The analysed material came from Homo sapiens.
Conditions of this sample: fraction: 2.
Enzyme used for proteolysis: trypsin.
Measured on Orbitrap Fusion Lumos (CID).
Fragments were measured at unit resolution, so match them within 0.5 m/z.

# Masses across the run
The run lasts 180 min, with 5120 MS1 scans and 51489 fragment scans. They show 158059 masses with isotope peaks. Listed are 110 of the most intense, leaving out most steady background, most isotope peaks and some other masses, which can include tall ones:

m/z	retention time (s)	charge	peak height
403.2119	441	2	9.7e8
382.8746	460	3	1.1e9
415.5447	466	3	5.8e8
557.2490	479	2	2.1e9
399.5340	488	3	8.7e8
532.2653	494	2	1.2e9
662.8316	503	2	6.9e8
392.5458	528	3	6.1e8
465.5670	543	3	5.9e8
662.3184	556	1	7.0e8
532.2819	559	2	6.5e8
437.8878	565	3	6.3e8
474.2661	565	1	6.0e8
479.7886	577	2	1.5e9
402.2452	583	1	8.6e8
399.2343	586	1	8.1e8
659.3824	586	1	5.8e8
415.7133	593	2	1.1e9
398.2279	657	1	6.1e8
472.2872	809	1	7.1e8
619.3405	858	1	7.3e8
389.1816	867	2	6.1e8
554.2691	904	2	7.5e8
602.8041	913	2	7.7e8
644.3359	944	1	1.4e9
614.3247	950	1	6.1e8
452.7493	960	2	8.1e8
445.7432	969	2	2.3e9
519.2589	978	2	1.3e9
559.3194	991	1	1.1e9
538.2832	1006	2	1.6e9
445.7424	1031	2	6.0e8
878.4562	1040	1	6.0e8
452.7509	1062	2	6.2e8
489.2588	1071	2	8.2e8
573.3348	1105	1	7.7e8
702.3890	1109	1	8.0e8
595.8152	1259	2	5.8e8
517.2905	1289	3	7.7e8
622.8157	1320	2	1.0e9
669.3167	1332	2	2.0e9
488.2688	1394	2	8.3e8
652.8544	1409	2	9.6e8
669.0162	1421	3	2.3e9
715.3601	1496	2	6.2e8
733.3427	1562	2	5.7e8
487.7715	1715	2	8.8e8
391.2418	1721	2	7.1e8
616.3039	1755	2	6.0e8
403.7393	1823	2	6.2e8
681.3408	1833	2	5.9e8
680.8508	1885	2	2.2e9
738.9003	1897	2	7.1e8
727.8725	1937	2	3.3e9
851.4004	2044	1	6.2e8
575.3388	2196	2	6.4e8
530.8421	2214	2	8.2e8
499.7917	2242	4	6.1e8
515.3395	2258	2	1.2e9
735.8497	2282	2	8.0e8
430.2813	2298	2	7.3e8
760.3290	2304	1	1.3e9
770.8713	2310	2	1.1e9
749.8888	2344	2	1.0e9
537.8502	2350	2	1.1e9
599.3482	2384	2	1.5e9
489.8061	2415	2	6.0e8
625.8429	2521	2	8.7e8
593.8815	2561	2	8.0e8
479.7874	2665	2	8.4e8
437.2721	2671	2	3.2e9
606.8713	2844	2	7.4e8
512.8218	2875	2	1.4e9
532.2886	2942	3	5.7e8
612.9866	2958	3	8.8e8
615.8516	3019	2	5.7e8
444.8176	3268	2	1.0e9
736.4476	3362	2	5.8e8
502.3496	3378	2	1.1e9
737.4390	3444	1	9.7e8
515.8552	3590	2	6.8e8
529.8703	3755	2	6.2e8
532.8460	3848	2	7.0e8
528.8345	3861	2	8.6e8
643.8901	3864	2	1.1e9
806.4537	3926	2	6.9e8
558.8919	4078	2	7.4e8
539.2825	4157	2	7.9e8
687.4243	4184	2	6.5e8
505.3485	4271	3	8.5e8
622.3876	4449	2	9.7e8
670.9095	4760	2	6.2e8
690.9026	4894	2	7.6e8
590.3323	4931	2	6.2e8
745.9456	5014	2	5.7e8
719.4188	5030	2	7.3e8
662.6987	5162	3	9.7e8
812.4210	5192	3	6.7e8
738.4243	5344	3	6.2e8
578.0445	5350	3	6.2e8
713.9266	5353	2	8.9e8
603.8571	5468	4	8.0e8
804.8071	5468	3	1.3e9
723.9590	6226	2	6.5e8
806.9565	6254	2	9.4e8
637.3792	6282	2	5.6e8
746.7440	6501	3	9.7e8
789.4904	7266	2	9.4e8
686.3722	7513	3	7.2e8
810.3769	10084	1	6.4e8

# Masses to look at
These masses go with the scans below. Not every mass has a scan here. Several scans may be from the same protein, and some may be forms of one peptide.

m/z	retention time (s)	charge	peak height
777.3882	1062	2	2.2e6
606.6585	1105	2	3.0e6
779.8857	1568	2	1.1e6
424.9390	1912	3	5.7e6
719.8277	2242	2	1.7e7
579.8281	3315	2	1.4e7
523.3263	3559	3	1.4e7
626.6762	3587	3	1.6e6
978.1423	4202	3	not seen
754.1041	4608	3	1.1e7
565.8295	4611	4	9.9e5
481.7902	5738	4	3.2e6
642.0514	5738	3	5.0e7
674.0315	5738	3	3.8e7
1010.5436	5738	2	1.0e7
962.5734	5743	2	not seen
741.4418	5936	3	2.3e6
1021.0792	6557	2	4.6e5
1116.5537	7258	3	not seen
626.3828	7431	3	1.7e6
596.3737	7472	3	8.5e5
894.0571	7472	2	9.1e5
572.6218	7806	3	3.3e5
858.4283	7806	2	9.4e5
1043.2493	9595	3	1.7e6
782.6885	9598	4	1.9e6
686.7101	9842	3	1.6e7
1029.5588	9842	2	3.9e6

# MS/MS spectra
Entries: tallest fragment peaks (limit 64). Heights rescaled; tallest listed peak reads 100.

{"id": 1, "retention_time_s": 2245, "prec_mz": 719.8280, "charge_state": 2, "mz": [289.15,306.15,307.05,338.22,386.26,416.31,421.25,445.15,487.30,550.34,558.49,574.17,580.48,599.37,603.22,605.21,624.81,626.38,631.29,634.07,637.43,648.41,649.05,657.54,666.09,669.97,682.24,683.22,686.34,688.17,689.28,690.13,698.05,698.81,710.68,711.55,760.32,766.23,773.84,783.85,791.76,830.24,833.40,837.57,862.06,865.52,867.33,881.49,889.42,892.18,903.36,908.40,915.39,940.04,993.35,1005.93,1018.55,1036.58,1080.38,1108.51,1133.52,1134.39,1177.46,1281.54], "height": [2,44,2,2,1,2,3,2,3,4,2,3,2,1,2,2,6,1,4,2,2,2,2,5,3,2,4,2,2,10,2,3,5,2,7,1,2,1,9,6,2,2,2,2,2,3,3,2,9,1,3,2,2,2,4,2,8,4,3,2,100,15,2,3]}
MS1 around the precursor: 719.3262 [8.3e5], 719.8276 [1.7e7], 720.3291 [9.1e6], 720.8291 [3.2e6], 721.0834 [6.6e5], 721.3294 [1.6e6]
Ranking:
#1 [+229.1629]-C[+57.0215]IQEEEDMR, probability 65%
From: Protein SLFN14 (SLFN14, P0C7P3), if the peptide is right
Annotation: 289.15 = y2-NH3 | 306.15 = y2 | 421.25 = y3 | 550.34 = y4 | 631.29 = b3 | 760.32 = b4 | 889.42 = b5 | 1018.55 = b6 | 1133.52 = b7 | 1134.39 = b7 13C

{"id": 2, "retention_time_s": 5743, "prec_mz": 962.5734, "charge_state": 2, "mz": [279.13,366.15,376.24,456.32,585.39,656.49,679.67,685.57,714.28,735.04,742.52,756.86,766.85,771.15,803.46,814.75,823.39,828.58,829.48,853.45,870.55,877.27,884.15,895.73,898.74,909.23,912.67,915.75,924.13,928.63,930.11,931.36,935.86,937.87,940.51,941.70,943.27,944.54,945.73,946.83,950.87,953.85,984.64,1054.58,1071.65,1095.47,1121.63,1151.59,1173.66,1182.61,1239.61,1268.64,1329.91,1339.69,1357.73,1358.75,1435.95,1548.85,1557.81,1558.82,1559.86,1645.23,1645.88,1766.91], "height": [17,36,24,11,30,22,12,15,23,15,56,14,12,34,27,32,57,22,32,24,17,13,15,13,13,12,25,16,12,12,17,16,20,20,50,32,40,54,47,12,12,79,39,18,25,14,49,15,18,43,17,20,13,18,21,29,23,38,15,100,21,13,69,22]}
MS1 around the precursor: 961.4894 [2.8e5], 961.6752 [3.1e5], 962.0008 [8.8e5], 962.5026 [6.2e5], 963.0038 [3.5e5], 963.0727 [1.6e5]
Ranking:
#1 [+229.1629]-LLEAFHNQGPVIK[+229.1629], probability 99%
From: Small ribosomal subunit protein uS7m (MRPS7, Q9Y2R9)
Annotation: 376.24 = y1 | 456.32 = b2 | 585.39 = b3 | 656.49 = b4 | 685.57 = y4 | 735.04 = y11++ | 742.52 = y5 | 803.46 = b5 | 853.45 = y6-NH3 | 870.55 = y6 | 940.51 = b6 | 941.70 = b6 13C | 953.85 = prec-H2O++ | 984.64 = y7 | 1054.58 = b7 | 1121.63 = y8 | 1182.61 = b8 | 1239.61 = b9 | 1268.64 = y9 | 1339.69 = y10 | 1548.85 = b12

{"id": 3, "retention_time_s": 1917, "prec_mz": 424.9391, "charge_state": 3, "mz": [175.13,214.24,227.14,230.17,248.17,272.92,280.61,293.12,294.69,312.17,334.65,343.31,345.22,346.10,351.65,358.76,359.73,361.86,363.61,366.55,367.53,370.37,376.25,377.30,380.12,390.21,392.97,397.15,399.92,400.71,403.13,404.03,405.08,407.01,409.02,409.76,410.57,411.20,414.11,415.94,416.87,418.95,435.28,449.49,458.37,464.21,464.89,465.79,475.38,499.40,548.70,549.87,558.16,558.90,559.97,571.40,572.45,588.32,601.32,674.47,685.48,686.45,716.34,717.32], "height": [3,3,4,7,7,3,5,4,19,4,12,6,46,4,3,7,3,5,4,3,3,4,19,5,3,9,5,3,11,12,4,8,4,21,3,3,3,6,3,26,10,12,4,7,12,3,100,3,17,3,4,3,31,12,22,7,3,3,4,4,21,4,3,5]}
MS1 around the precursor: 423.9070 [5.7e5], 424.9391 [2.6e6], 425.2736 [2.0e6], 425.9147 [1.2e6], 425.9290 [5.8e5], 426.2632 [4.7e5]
Ranking:
#1 [+229.1629]-RSDPLVK[+229.1629], probability 90%
From: FHF complex subunit HOOK-interacting protein 1B (FHIP1B, Q8N612)
Annotation: 294.69 = b3++ or y3++ | 376.25 = y1 | 377.30 = y1 13C | 399.92 = b5++ | 400.71 = y5++ | 418.95 = prec-H2O+++ | 458.37 = y2-NH3 | 475.38 = y2 | 685.48 = y4 or b4

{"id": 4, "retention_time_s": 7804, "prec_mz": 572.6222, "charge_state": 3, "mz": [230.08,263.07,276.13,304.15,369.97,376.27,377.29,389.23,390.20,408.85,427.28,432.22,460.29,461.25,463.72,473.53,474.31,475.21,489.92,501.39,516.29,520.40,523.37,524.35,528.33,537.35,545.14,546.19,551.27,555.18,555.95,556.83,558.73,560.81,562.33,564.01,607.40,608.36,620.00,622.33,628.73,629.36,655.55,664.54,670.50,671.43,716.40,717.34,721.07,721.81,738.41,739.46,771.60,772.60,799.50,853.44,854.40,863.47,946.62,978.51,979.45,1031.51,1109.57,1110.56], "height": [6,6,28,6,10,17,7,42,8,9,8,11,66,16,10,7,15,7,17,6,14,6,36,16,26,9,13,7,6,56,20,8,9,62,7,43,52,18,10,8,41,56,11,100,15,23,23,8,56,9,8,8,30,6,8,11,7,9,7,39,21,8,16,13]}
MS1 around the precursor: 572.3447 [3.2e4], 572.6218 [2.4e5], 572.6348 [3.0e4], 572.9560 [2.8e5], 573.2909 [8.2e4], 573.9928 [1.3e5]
Ranking:
#1 [+229.1629]-LEDEFDMFALTR, probability 99%
From: Target of Myb1 membrane trafficking protein (TOM1, O60784)
Annotation: 276.13 = y2 | 304.15 = y5++ | 369.97 = y6++ | 389.23 = y3 | 390.20 = y3 13C | 427.28 = y7++ | 460.29 = y4 | 461.25 = y4 13C | 489.92 = b6++ | 555.18 = b7++ | 607.40 = y5 | 608.36 = y5 13C | 620.00 = b8-H2O++ | 628.73 = b8++ | 655.55 = b9-H2O++ | 664.54 = b9++ | 716.40 = b4 | 717.34 = b4 13C | 721.07 = b10++ | 738.41 = y6 | 771.60 = b11++ | 853.44 = y7 | 854.40 = y7 13C | 863.47 = b5 | 978.51 = b6 | 979.45 = b6 13C | 1109.57 = b7 | 1110.56 = b7 13C

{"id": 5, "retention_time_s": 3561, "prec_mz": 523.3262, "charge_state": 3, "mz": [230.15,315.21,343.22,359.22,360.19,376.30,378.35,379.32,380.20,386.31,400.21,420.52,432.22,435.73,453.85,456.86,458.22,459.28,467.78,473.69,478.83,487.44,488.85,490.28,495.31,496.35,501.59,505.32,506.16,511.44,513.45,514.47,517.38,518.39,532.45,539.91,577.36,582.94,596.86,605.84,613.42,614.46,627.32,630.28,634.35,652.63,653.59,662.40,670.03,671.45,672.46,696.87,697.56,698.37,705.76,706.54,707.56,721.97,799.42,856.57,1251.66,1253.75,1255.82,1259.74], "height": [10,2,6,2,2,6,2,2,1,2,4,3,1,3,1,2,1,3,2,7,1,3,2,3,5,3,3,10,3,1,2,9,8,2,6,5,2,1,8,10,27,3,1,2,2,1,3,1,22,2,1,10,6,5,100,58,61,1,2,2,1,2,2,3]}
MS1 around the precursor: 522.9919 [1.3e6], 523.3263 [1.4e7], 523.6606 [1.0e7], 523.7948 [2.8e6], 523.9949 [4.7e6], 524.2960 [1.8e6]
Ranking:
#1 [+229.1629]-LFSK[+229.1629]EEK[+229.1629], probability 99%
From: Ubiquitin carboxyl-terminal hydrolase 8 (USP8, P40818)
Annotation: 315.21 = a1 | 343.22 = b1 | 376.30 = y1 | 467.78 = b4++ | 490.28 = b2 | 505.32 = y2 | 506.16 = y2 13C | 517.38 = prec-H2O+++ | 532.45 = b5++ | 539.91 = y5++ | 596.86 = b6++ | 613.42 = y6++

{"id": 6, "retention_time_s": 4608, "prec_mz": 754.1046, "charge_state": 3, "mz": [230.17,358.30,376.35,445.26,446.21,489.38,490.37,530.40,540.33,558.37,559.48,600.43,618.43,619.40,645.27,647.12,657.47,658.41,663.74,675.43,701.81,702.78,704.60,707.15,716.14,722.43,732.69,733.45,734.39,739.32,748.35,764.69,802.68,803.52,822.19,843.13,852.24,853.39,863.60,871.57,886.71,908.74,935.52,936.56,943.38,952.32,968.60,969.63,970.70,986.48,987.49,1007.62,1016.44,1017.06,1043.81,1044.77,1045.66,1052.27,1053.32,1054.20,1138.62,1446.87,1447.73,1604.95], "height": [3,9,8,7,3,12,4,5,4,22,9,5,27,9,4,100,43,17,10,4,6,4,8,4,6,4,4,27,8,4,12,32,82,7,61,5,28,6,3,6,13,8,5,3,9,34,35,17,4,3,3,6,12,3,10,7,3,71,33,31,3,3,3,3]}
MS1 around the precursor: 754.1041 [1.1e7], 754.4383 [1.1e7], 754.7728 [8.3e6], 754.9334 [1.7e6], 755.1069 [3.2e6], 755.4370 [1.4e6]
Ranking:
#1 [+229.1629]-QSLVPVDK[+229.1629]SDDELK[+229.1629], probability 99%
From: FAST kinase domain-containing protein 2, mitochondrial (FASTKD2, Q9NYY8)
Annotation: 358.30 = b1 | 376.35 = y1 | 445.26 = b2 | 446.21 = b2 13C | 489.38 = y2 | 490.37 = y2 13C | 530.40 = a3 | 540.33 = b3-H2O | 558.37 = b3 | 559.48 = b3 13C | 600.43 = y3-H2O | 618.43 = y3 | 619.40 = y3 13C | 647.12 = y7++ | 657.47 = b4 | 658.41 = b4 13C | 663.74 = b8++ | 704.60 = y8++ | 707.15 = b9++ | 733.45 = y4 | 734.39 = y4 13C | 748.35 = prec-H2O+++ | 764.69 = b10++ | 802.68 = y10++ | 822.19 = b11++ | 843.13 = y11-H2O++ | 852.24 = y11++ | 886.71 = b12++ | 908.74 = y12++ | 935.52 = y6 | 936.56 = y6 13C | 943.38 = b13++ or y13-H2O++ | 952.32 = y13++ | 968.60 = b7 | 969.63 = b7 13C

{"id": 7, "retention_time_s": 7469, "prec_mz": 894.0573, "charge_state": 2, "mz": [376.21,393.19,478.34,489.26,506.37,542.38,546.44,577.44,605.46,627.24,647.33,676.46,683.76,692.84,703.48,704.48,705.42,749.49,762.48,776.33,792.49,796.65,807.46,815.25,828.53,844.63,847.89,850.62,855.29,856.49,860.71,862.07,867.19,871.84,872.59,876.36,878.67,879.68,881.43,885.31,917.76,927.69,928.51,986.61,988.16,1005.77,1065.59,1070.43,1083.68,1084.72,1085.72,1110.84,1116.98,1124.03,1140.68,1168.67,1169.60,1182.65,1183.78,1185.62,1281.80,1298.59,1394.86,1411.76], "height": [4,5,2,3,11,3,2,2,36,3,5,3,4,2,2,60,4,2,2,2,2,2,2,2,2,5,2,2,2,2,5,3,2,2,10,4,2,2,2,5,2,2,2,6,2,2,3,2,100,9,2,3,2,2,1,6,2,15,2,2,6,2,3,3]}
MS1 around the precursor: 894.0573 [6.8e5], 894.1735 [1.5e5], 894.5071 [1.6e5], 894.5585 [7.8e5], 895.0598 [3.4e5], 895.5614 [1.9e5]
Ranking:
#1 [+229.1629]-YLVVPPLETGLK[+229.1629], probability 99%
From: Fanconi anemia group B protein (FANCB, Q8NB91)
Annotation: 376.21 = y1 | 393.19 = b1 | 506.37 = b2 | 542.38 = y8++ | 546.44 = y3 | 605.46 = b3 | 647.33 = y4 | 676.46 = a4 | 704.48 = b4 | 705.42 = b4 13C | 872.59 = y6-NH3 | 986.61 = y7 | 1065.59 = y8-H2O | 1083.68 = y8 | 1084.72 = y8 13C | 1140.68 = b8 | 1182.65 = y9 | 1183.78 = y9 13C | 1281.80 = y10 | 1394.86 = y11 | 1411.76 = b11

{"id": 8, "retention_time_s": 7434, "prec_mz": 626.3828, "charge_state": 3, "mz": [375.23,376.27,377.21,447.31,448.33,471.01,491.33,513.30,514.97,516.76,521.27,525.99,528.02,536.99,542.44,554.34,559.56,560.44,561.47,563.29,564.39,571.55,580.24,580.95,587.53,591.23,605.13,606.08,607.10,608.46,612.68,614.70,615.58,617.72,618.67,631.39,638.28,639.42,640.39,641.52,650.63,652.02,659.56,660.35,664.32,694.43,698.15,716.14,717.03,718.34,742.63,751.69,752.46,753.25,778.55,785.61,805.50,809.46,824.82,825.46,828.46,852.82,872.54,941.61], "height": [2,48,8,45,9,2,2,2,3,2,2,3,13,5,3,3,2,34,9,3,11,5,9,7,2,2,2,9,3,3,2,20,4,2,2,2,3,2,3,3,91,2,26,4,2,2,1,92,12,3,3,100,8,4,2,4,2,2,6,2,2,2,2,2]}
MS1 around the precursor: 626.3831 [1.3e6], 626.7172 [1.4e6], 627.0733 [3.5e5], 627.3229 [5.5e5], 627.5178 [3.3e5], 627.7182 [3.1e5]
Ranking:
#1 [+229.1629]-ELVTLSSLSSAIAK[+229.1629], probability 99%
From: Fanconi anemia group B protein (FANCB, Q8NB91)
Annotation: 376.27 = y1 | 377.21 = y1 13C | 447.31 = y2 | 448.33 = y2 13C | 528.02 = b8-H2O++ | 536.99 = b8++ | 542.44 = y3-H2O | 560.44 = y3 | 561.47 = y3 13C | 580.24 = b9++ | 650.63 = b11-H2O++ | 659.56 = b11++ | 716.14 = b12++ | 751.69 = b13++ | 785.61 = b5 | 805.50 = y6 | 872.54 = b6

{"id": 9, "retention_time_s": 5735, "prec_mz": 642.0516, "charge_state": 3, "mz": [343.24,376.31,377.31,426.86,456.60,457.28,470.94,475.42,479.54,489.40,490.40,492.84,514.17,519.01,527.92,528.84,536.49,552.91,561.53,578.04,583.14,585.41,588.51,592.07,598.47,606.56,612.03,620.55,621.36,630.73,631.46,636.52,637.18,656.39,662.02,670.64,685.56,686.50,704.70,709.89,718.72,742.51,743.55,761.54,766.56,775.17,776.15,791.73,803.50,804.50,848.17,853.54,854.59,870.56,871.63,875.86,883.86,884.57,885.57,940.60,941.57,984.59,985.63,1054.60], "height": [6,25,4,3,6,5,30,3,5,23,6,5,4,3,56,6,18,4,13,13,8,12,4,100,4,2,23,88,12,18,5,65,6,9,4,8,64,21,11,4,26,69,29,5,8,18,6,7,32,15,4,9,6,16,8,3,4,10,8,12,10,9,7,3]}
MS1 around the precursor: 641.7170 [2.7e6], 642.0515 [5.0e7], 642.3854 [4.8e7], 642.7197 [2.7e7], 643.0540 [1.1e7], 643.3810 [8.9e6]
Same neutral mass as scan 2, at another charge and at about the same time. Recurring here: that scan's b5, b6, b7, y1, y4, y5, y6 and y7.
Ranking:
#1 [+229.1629]-LLEAFHNQGPVIK[+229.1629], probability 99%
From: Small ribosomal subunit protein uS7m (MRPS7, Q9Y2R9)
Annotation: 343.24 = b1 | 376.31 = y1 | 377.31 = y1 13C | 470.94 = b6++ | 489.40 = y2 | 490.40 = y2 13C | 492.84 = y7++ | 527.92 = b7++ | 561.53 = y8++ | 585.41 = b3 | 588.51 = y3 | 592.07 = b8++ | 620.55 = b9++ | 656.39 = b4 | 670.64 = y10++ | 685.56 = y4 | 686.50 = y4 13C | 718.72 = b11++ | 742.51 = y5 | 743.55 = y5 13C | 775.17 = b12++ | 791.73 = y12++ | 803.50 = b5 | 804.50 = b5 13C | 853.54 = y6-NH3 | 854.59 = y6-NH3 13C | 870.56 = y6 | 871.63 = y6 13C | 940.60 = b6 | 984.59 = y7 | 985.63 = y7 13C | 1054.60 = b7

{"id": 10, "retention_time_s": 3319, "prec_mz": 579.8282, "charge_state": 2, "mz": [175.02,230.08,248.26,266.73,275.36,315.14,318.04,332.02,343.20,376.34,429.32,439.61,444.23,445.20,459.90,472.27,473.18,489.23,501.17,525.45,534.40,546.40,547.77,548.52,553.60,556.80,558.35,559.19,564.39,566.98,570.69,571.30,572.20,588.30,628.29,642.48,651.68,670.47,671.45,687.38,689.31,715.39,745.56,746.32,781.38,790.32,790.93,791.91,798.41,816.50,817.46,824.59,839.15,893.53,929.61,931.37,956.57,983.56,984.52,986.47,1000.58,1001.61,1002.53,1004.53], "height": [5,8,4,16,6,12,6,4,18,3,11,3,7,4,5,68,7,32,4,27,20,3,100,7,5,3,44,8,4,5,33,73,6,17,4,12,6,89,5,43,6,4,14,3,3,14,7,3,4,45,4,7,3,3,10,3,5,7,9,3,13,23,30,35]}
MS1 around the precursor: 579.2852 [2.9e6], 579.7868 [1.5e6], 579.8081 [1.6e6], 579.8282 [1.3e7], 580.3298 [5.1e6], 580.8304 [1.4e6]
Ranking:
#1 [+229.1629]-LEVVPGC[+57.0215]R, probability 99%
From: SAC3 domain-containing protein 1 (SAC3D1, A6NKF1)
Annotation: 175.02 = y1 | 315.14 = a1 | 318.04 = y2-NH3 | 343.20 = b1 | 444.23 = a2 | 472.27 = b2 | 473.18 = b2 13C | 489.23 = y4 | 570.69 = prec-H2O++ | 588.30 = y5 | 642.48 = a4 | 670.47 = b4 | 671.45 = b4 13C | 687.38 = y6 | 798.41 = y7-H2O | 816.50 = y7 | 817.46 = y7 13C | 824.59 = b6 | 956.57 = a7 | 984.52 = b7

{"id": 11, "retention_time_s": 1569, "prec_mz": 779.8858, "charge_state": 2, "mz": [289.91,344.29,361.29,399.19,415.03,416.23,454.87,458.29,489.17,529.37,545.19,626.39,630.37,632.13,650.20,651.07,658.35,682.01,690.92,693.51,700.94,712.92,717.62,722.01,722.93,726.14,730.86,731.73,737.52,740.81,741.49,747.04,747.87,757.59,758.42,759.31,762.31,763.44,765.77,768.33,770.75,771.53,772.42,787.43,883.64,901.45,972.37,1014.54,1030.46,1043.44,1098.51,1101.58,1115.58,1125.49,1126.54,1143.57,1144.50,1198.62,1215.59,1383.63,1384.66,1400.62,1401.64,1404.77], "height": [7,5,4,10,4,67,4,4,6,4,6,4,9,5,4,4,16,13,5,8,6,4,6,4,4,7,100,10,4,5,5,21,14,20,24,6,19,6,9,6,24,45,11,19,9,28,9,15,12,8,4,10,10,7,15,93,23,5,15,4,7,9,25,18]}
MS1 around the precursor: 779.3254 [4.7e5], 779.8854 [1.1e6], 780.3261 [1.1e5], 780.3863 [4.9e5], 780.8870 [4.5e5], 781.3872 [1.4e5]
Ranking:
#1 [+229.1629]-NNAEENLEPSGR, probability 99%
From: OTU domain-containing protein 3 (OTUD3, Q5T2D3)
Annotation: 344.29 = b1 | 399.19 = y4-NH3 | 416.23 = y4 | 458.29 = b2 | 529.37 = b3 | 545.19 = y5 | 630.37 = a4 | 658.35 = b4 or y6 | 770.75 = prec-H2O++ | 772.42 = y7 | 787.43 = b5 | 901.45 = y8 or b6 | 1014.54 = b7 | 1030.46 = y9 | 1101.58 = y10 | 1115.58 = a8 | 1125.49 = b8-H2O | 1126.54 = b8-NH3 | 1143.57 = b8 | 1144.50 = b8 13C | 1198.62 = y11-NH3 | 1215.59 = y11 | 1384.66 = b11

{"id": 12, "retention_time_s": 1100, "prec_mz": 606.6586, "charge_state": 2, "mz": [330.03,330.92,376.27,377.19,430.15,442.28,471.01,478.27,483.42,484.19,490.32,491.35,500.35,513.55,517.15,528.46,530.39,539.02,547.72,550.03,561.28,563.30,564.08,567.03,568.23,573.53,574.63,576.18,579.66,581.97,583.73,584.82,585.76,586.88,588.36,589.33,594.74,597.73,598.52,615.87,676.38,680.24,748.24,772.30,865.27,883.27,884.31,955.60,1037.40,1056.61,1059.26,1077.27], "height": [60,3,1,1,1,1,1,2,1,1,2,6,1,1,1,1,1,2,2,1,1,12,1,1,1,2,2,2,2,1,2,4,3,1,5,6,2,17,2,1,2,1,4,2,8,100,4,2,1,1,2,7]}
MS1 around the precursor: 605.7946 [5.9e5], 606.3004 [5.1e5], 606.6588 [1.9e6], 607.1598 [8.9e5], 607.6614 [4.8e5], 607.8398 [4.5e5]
Ranking: unidentified

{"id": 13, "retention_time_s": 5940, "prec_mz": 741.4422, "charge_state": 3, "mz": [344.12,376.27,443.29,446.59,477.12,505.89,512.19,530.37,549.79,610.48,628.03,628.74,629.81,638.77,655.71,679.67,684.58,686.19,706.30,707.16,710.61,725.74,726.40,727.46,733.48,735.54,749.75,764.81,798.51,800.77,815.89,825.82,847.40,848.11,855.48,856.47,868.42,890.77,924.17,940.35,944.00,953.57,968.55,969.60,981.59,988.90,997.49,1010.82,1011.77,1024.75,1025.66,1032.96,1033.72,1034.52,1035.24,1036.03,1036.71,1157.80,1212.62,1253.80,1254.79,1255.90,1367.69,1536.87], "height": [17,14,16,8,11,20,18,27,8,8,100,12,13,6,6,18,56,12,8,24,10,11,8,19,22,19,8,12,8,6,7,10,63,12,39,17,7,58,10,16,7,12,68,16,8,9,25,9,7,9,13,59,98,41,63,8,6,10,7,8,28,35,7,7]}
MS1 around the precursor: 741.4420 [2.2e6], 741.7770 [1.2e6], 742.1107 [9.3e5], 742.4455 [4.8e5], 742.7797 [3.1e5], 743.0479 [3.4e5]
Ranking:
#1 [+229.1629]-NVSPVELPFGGYK[+229.1629]K[+229.1629], probability 99%
From: 4-trimethylaminobutyraldehyde dehydrogenase (ALDH9A1, P49189)
Annotation: 344.12 = b1 | 376.27 = y1 | 443.29 = b2 | 505.89 = y5++ | 530.37 = b3 | 610.48 = b4-NH3 | 628.03 = y7++ | 684.58 = y8++ | 726.40 = b5 | 733.48 = y2 | 735.54 = prec-H2O+++ | 798.51 = y10++ | 847.40 = y11++ | 855.48 = b6 | 856.47 = b6 13C | 890.77 = y12++ | 924.17 = b13++ | 940.35 = y13++ | 953.57 = y4 | 968.55 = b7 | 969.60 = b7 13C | 1157.80 = y6 | 1212.62 = b9 | 1254.79 = y7

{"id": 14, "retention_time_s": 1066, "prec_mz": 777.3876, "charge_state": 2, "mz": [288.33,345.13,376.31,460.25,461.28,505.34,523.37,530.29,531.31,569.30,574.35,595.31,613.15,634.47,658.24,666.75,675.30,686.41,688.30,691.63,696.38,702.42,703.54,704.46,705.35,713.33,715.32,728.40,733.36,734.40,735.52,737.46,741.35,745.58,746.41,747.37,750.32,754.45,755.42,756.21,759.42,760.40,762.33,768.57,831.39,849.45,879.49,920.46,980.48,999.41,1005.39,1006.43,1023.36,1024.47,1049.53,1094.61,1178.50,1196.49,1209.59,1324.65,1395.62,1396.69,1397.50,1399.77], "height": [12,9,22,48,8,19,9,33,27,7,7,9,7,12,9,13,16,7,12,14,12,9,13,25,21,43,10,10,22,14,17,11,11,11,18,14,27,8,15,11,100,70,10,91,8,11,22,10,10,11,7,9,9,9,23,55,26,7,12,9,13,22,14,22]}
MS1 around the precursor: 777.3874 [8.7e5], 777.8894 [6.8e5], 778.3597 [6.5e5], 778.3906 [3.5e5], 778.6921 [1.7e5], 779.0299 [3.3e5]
Ranking:
#1 [+229.1629]-DDNTSSAEEK[+229.1629], probability 99%
From: Fanconi anemia group B protein (FANCB, Q8NB91)
Annotation: 345.13 = b1 | 376.31 = y1 | 460.25 = b2 | 461.28 = b2 13C | 505.34 = y2 | 574.35 = b3 | 634.47 = y3 | 658.24 = b4-NH3 | 675.30 = b4 | 762.33 = b5 | 768.57 = prec-H2O++ | 831.39 = b6-H2O | 849.45 = b6 | 879.49 = y6 | 920.46 = b7 | 980.48 = y7 | 1049.53 = b8 | 1094.61 = y8 | 1178.50 = b9 | 1209.59 = y9

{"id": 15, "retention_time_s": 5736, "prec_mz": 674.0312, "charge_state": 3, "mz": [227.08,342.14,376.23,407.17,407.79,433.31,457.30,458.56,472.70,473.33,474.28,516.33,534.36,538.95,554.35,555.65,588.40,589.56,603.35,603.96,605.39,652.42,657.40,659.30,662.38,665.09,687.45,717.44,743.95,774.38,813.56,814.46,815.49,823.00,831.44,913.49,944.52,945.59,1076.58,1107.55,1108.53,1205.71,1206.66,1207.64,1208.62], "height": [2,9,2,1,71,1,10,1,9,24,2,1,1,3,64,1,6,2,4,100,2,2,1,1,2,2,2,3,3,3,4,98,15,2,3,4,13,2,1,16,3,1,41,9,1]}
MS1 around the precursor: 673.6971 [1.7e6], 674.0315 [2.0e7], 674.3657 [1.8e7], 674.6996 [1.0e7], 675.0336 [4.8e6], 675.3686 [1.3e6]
Ranking:
#1 [+229.1629]-VLC[+57.0215]GGDIYVPEDPK[+229.1629], probability 99%
From: 4-trimethylaminobutyraldehyde dehydrogenase (ALDH9A1, P49189)
Annotation: 376.23 = y1 | 407.79 = y5++ | 457.30 = y6++ | 472.70 = b7++ | 473.33 = y2 | 474.28 = y2 13C | 538.95 = y7++ | 554.35 = b8++ | 588.40 = y3 | 589.56 = y3 13C | 603.96 = b9++ | 717.44 = y4 | 774.38 = b12++ | 813.56 = b6-H2O | 814.46 = y5 | 815.49 = y5 13C | 831.44 = b6 | 913.49 = y6 | 944.52 = b7 | 945.59 = b7 13C | 1076.58 = y7 | 1107.55 = b8 | 1108.53 = b8 13C | 1206.66 = b9 | 1207.64 = b9 13C

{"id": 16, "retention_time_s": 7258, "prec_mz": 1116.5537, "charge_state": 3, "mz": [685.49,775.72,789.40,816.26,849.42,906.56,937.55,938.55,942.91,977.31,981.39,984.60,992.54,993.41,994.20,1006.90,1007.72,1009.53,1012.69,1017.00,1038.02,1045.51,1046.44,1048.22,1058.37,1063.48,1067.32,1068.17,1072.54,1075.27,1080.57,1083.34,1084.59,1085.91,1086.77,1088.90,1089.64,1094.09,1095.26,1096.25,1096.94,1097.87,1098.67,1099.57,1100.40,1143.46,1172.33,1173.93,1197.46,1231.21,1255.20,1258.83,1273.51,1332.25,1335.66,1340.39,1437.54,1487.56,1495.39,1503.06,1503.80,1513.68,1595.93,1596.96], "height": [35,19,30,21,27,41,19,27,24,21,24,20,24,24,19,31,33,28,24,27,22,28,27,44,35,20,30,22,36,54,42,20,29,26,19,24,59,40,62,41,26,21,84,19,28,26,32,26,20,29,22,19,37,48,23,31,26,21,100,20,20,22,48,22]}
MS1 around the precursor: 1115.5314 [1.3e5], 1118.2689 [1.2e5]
Ranking:
#1 [+229.1629]-IINDYEEFSK[+229.1629]GEELC[+57.0215]GVMTISDSPR, probability 99%
From: Isoform 2 of Caspase-8 (CASP8, Q14790-2) (or a close relative)
Annotation: 685.49 = b4 | 906.56 = y8 | 942.91 = b12++ | 1006.90 = b13++ | 1045.51 = y10-NH3 | 1048.22 = y17++ | 1063.48 = b14++ | 1089.64 = b7-NH3 | 1172.33 = b16++ | 1332.25 = y21++ | 1335.66 = y12 | 1495.39 = b22++

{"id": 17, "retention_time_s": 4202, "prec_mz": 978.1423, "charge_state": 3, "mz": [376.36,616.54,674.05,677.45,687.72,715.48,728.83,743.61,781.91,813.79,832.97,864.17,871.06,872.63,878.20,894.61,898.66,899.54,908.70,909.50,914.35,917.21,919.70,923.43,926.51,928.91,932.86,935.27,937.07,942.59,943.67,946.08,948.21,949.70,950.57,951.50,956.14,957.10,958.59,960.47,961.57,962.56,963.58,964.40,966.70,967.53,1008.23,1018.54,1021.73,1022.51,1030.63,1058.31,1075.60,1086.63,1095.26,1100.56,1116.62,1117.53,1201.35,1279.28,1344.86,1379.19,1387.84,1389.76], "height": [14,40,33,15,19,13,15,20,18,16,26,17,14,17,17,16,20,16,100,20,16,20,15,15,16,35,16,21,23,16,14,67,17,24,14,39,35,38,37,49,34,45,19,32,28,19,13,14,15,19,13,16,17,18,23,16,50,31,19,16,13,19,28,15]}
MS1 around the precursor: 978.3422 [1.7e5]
Ranking: none found

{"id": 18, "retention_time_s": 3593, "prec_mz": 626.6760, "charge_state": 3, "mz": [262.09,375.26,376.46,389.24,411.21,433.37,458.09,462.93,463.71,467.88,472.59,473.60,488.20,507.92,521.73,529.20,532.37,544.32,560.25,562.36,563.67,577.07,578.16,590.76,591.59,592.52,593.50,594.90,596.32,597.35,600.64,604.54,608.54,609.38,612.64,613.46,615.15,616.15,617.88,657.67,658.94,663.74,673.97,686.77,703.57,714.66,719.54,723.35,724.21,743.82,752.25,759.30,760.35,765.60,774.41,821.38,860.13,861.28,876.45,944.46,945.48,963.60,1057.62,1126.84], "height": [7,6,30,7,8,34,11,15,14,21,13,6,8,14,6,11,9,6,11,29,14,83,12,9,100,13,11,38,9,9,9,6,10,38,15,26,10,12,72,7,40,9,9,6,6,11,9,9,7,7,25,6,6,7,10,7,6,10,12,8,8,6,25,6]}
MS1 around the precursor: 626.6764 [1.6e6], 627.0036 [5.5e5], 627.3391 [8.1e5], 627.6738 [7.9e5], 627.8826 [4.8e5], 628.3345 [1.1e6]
Ranking:
#1 [+229.1629]-SINNNTAIC[+57.0215]VEGK[+229.1629], probability 99%
From: Mis18-binding protein 1 (MIS18BP1, Q6P0N0)
Annotation: 376.46 = y1 | 433.37 = y2 | 467.88 = y6++ | 529.20 = b8++ | 562.36 = y3 | 600.64 = b9-H2O++ | 609.38 = b9++ | 658.94 = b10++ | 714.66 = b11-H2O++ | 723.35 = b11++ | 752.25 = b12++ | 821.38 = y5 | 944.46 = b7 | 1057.62 = b8

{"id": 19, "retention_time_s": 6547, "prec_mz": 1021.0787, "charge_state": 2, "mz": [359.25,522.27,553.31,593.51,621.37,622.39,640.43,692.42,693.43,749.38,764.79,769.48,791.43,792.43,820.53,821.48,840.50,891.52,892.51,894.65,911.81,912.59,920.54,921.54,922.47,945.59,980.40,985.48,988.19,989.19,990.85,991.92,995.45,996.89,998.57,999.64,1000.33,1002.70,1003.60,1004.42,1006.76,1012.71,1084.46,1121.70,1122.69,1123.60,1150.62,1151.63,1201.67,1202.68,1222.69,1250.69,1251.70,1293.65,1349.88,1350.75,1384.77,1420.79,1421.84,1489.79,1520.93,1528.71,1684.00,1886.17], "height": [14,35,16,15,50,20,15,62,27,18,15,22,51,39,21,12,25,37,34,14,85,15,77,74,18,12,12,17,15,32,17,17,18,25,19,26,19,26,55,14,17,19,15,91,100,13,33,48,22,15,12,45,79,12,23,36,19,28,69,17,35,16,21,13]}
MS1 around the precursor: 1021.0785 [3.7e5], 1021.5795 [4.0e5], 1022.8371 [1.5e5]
Ranking:
#1 [+229.1629]-EYVAVEPLATVSPPLAR, probability 99%
From: Phospholipase D2 (PLD2, O14939)
Annotation: 359.25 = b1 or y3 | 522.27 = b2 | 553.31 = y5 | 593.51 = a3 | 621.37 = b3 | 640.43 = y6 | 692.42 = b4 | 693.43 = b4 13C | 791.43 = b5 | 840.50 = y8 | 920.54 = b6 | 999.64 = b7-H2O | 1121.70 = y11 | 1201.67 = b9 | 1202.68 = b9 13C | 1250.69 = y12 | 1349.88 = y13 | 1420.79 = y14

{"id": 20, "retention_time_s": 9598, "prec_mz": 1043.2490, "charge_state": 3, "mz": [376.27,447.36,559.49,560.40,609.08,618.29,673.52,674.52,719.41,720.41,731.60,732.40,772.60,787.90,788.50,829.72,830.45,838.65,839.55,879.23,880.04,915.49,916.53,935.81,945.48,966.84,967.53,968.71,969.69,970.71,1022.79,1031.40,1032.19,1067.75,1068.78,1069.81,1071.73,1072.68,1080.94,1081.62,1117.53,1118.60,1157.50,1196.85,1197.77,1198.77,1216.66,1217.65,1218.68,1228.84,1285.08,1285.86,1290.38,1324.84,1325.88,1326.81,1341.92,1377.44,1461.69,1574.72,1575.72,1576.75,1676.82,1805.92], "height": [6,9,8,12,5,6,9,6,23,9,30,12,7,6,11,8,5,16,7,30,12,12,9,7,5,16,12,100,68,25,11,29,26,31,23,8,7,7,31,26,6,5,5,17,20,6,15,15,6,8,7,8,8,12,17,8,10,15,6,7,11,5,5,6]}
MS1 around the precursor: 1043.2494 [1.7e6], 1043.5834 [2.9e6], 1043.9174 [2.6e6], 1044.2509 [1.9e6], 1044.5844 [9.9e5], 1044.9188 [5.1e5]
Ranking:
#1 [+229.1629]-DC[+57.0215]LTPVMAVNMLTQQEVPVVILAK[+229.1629], probability 99%
From: Leucine--tRNA ligase, mitochondrial (LARS2, Q15031)
Annotation: 376.27 = y1 | 447.36 = y2 | 559.49 = b8++ | 560.40 = y3 | 618.29 = b3 | 673.52 = y4 | 719.41 = b4 | 720.41 = b4 13C | 731.60 = b11++ | 772.60 = y5 | 787.90 = b12++ | 838.65 = b13++ | 915.49 = b6 | 966.84 = b15++ | 968.71 = y7 | 969.69 = y7 13C | 1031.40 = b16++ | 1067.75 = y8 | 1068.78 = y8 13C | 1071.73 = b17-H2O++ | 1080.94 = b17++ | 1117.53 = b8 | 1196.85 = y9 | 1216.66 = b9 | 1324.84 = y10 | 1461.69 = b11 | 1574.72 = b12

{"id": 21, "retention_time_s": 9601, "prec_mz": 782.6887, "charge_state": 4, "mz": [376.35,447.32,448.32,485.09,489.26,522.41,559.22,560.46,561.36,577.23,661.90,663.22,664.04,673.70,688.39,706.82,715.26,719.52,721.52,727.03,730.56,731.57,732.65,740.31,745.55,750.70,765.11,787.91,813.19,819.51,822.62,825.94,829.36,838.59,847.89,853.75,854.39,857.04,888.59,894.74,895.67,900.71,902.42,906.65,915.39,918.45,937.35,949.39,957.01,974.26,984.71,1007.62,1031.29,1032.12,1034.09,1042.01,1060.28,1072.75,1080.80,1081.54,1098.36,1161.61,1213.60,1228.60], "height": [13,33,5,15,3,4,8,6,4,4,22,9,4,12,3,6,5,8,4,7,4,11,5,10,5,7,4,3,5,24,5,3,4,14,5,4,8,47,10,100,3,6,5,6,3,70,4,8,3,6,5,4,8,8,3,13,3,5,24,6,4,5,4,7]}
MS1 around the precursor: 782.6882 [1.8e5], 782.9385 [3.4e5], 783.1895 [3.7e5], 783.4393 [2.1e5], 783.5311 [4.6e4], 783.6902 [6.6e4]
The same neutral mass as scan 20, in a different charge state and at about the same time. Recurring here: that scan's b4, b11++, b13++, b16++, b17++, y1, y2 and y4.
Ranking:
#1 [+229.1629]-DC[+57.0215]LTPVMAVNMLTQQEVPVVILAK[+229.1629], probability 90%
From: Leucine--tRNA ligase, mitochondrial (LARS2, Q15031)
Annotation: 376.35 = y1 | 447.32 = y2 | 448.32 = y2 13C | 485.09 = y7++ | 663.22 = y10++ | 673.70 = y4 | 719.52 = b4 | 731.57 = b11++ | 838.59 = b13++ | 853.75 = y6-H2O | 1031.29 = b16++ | 1042.01 = y17++ | 1080.80 = b17++

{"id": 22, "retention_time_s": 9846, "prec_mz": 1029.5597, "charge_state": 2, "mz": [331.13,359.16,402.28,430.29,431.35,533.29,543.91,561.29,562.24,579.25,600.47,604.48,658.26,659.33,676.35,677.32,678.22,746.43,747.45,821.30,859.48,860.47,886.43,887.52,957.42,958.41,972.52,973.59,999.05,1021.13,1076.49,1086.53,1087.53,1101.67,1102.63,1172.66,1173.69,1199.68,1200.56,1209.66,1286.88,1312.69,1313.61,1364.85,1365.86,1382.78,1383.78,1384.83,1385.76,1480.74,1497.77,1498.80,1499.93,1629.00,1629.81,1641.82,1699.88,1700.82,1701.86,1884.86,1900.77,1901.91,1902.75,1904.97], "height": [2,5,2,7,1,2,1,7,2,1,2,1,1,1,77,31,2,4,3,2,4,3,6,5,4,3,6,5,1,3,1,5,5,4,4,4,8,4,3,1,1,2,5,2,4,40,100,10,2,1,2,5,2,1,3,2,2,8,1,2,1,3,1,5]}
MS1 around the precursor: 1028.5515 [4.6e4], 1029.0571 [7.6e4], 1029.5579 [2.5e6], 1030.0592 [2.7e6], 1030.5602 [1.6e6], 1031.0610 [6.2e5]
Ranking:
#1 [+229.1629]-EAMDPIAELLSQLSGVR, probability 99%
From: E3 ubiquitin-protein ligase KCMF1 (KCMF1, Q9P0J7)
Annotation: 359.16 = b1 | 402.28 = a2 | 533.29 = a3 | 561.29 = b3 | 562.24 = b3 13C | 658.26 = b4-H2O | 659.33 = y6 | 676.35 = b4 | 677.32 = b4 13C | 746.43 = y7 | 859.48 = y8 | 886.43 = b6 | 957.42 = b7 | 958.41 = b7 13C | 972.52 = y9 | 1086.53 = b8 | 1101.67 = y10 | 1172.66 = y11 | 1199.68 = b9 | 1200.56 = b9 13C | 1312.69 = b10 | 1364.85 = y13-H2O | 1365.86 = y13-NH3 | 1382.78 = y13 | 1497.77 = y14

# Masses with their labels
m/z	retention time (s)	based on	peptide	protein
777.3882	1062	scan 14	[+229.1629]-DDNTSSAEEK[+229.1629]	FANCB
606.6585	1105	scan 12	no label	-
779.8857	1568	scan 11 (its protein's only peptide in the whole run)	[+229.1629]-NNAEENLEPSGR	OTUD3 (rests on one peptide)
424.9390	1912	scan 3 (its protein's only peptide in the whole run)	[+229.1629]-RSDPLVK[+229.1629]	FHIP1B (rests on one peptide)
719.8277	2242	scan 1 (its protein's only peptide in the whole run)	[+229.1629]-C[+57.0215]IQEEEDMR (uncertain)	SLFN14, if the peptide is right (rests on one peptide)
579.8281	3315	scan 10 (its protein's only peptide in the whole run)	[+229.1629]-LEVVPGC[+57.0215]R	SAC3D1 (rests on one peptide)
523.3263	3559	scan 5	[+229.1629]-LFSK[+229.1629]EEK[+229.1629]	USP8
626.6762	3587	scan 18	[+229.1629]-SINNNTAIC[+57.0215]VEGK[+229.1629]	MIS18BP1
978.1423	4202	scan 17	no label	-
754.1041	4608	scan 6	[+229.1629]-QSLVPVDK[+229.1629]SDDELK[+229.1629]	FASTKD2
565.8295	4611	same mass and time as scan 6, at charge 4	[+229.1629]-QSLVPVDK[+229.1629]SDDELK[+229.1629]	FASTKD2
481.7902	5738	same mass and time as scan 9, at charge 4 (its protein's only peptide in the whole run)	[+229.1629]-LLEAFHNQGPVIK[+229.1629]	MRPS7 (rests on one peptide)
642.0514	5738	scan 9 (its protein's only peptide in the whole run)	[+229.1629]-LLEAFHNQGPVIK[+229.1629]	MRPS7 (rests on one peptide)
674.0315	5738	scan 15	[+229.1629]-VLC[+57.0215]GGDIYVPEDPK[+229.1629]	ALDH9A1
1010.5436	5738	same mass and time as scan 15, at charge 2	[+229.1629]-VLC[+57.0215]GGDIYVPEDPK[+229.1629]	ALDH9A1
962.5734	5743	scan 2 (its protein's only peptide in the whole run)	[+229.1629]-LLEAFHNQGPVIK[+229.1629]	MRPS7 (rests on one peptide)
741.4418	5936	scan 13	[+229.1629]-NVSPVELPFGGYK[+229.1629]K[+229.1629]	ALDH9A1
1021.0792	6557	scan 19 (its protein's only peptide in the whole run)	[+229.1629]-EYVAVEPLATVSPPLAR	PLD2 (rests on one peptide)
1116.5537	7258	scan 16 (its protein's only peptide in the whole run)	[+229.1629]-IINDYEEFSK[+229.1629]GEELC[+57.0215]GVMTISDSPR	CASP8 (or a close relative) (rests on one peptide)
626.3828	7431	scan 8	[+229.1629]-ELVTLSSLSSAIAK[+229.1629]	FANCB
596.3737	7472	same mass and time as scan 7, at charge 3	[+229.1629]-YLVVPPLETGLK[+229.1629]	FANCB
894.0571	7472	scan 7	[+229.1629]-YLVVPPLETGLK[+229.1629]	FANCB
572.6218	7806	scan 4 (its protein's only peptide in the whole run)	[+229.1629]-LEDEFDMFALTR	TOM1 (rests on one peptide)
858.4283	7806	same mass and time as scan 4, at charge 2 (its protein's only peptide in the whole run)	[+229.1629]-LEDEFDMFALTR	TOM1 (rests on one peptide)
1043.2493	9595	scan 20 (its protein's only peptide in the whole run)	[+229.1629]-DC[+57.0215]LTPVMAVNMLTQQEVPVVILAK[+229.1629]	LARS2 (rests on one peptide)
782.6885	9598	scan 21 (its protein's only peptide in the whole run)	[+229.1629]-DC[+57.0215]LTPVMAVNMLTQQEVPVVILAK[+229.1629]	LARS2 (rests on one peptide)
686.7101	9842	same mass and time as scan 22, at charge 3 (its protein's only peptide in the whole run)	[+229.1629]-EAMDPIAELLSQLSGVR	KCMF1 (rests on one peptide)
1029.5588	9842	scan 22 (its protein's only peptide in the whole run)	[+229.1629]-EAMDPIAELLSQLSGVR	KCMF1 (rests on one peptide)

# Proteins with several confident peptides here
- Scans 7, 8 and 14: 3 peptides of Fanconi anemia group B protein (FANCB, Q8NB91). These scans cover residues 388-399, 434-443 and 766-779 of its 859 residues.
- Scans 13 and 15: 2 peptides of 4-trimethylaminobutyraldehyde dehydrogenase (ALDH9A1, P49189). These scans cover residues 353-366 and 449-462 of its 494 residues.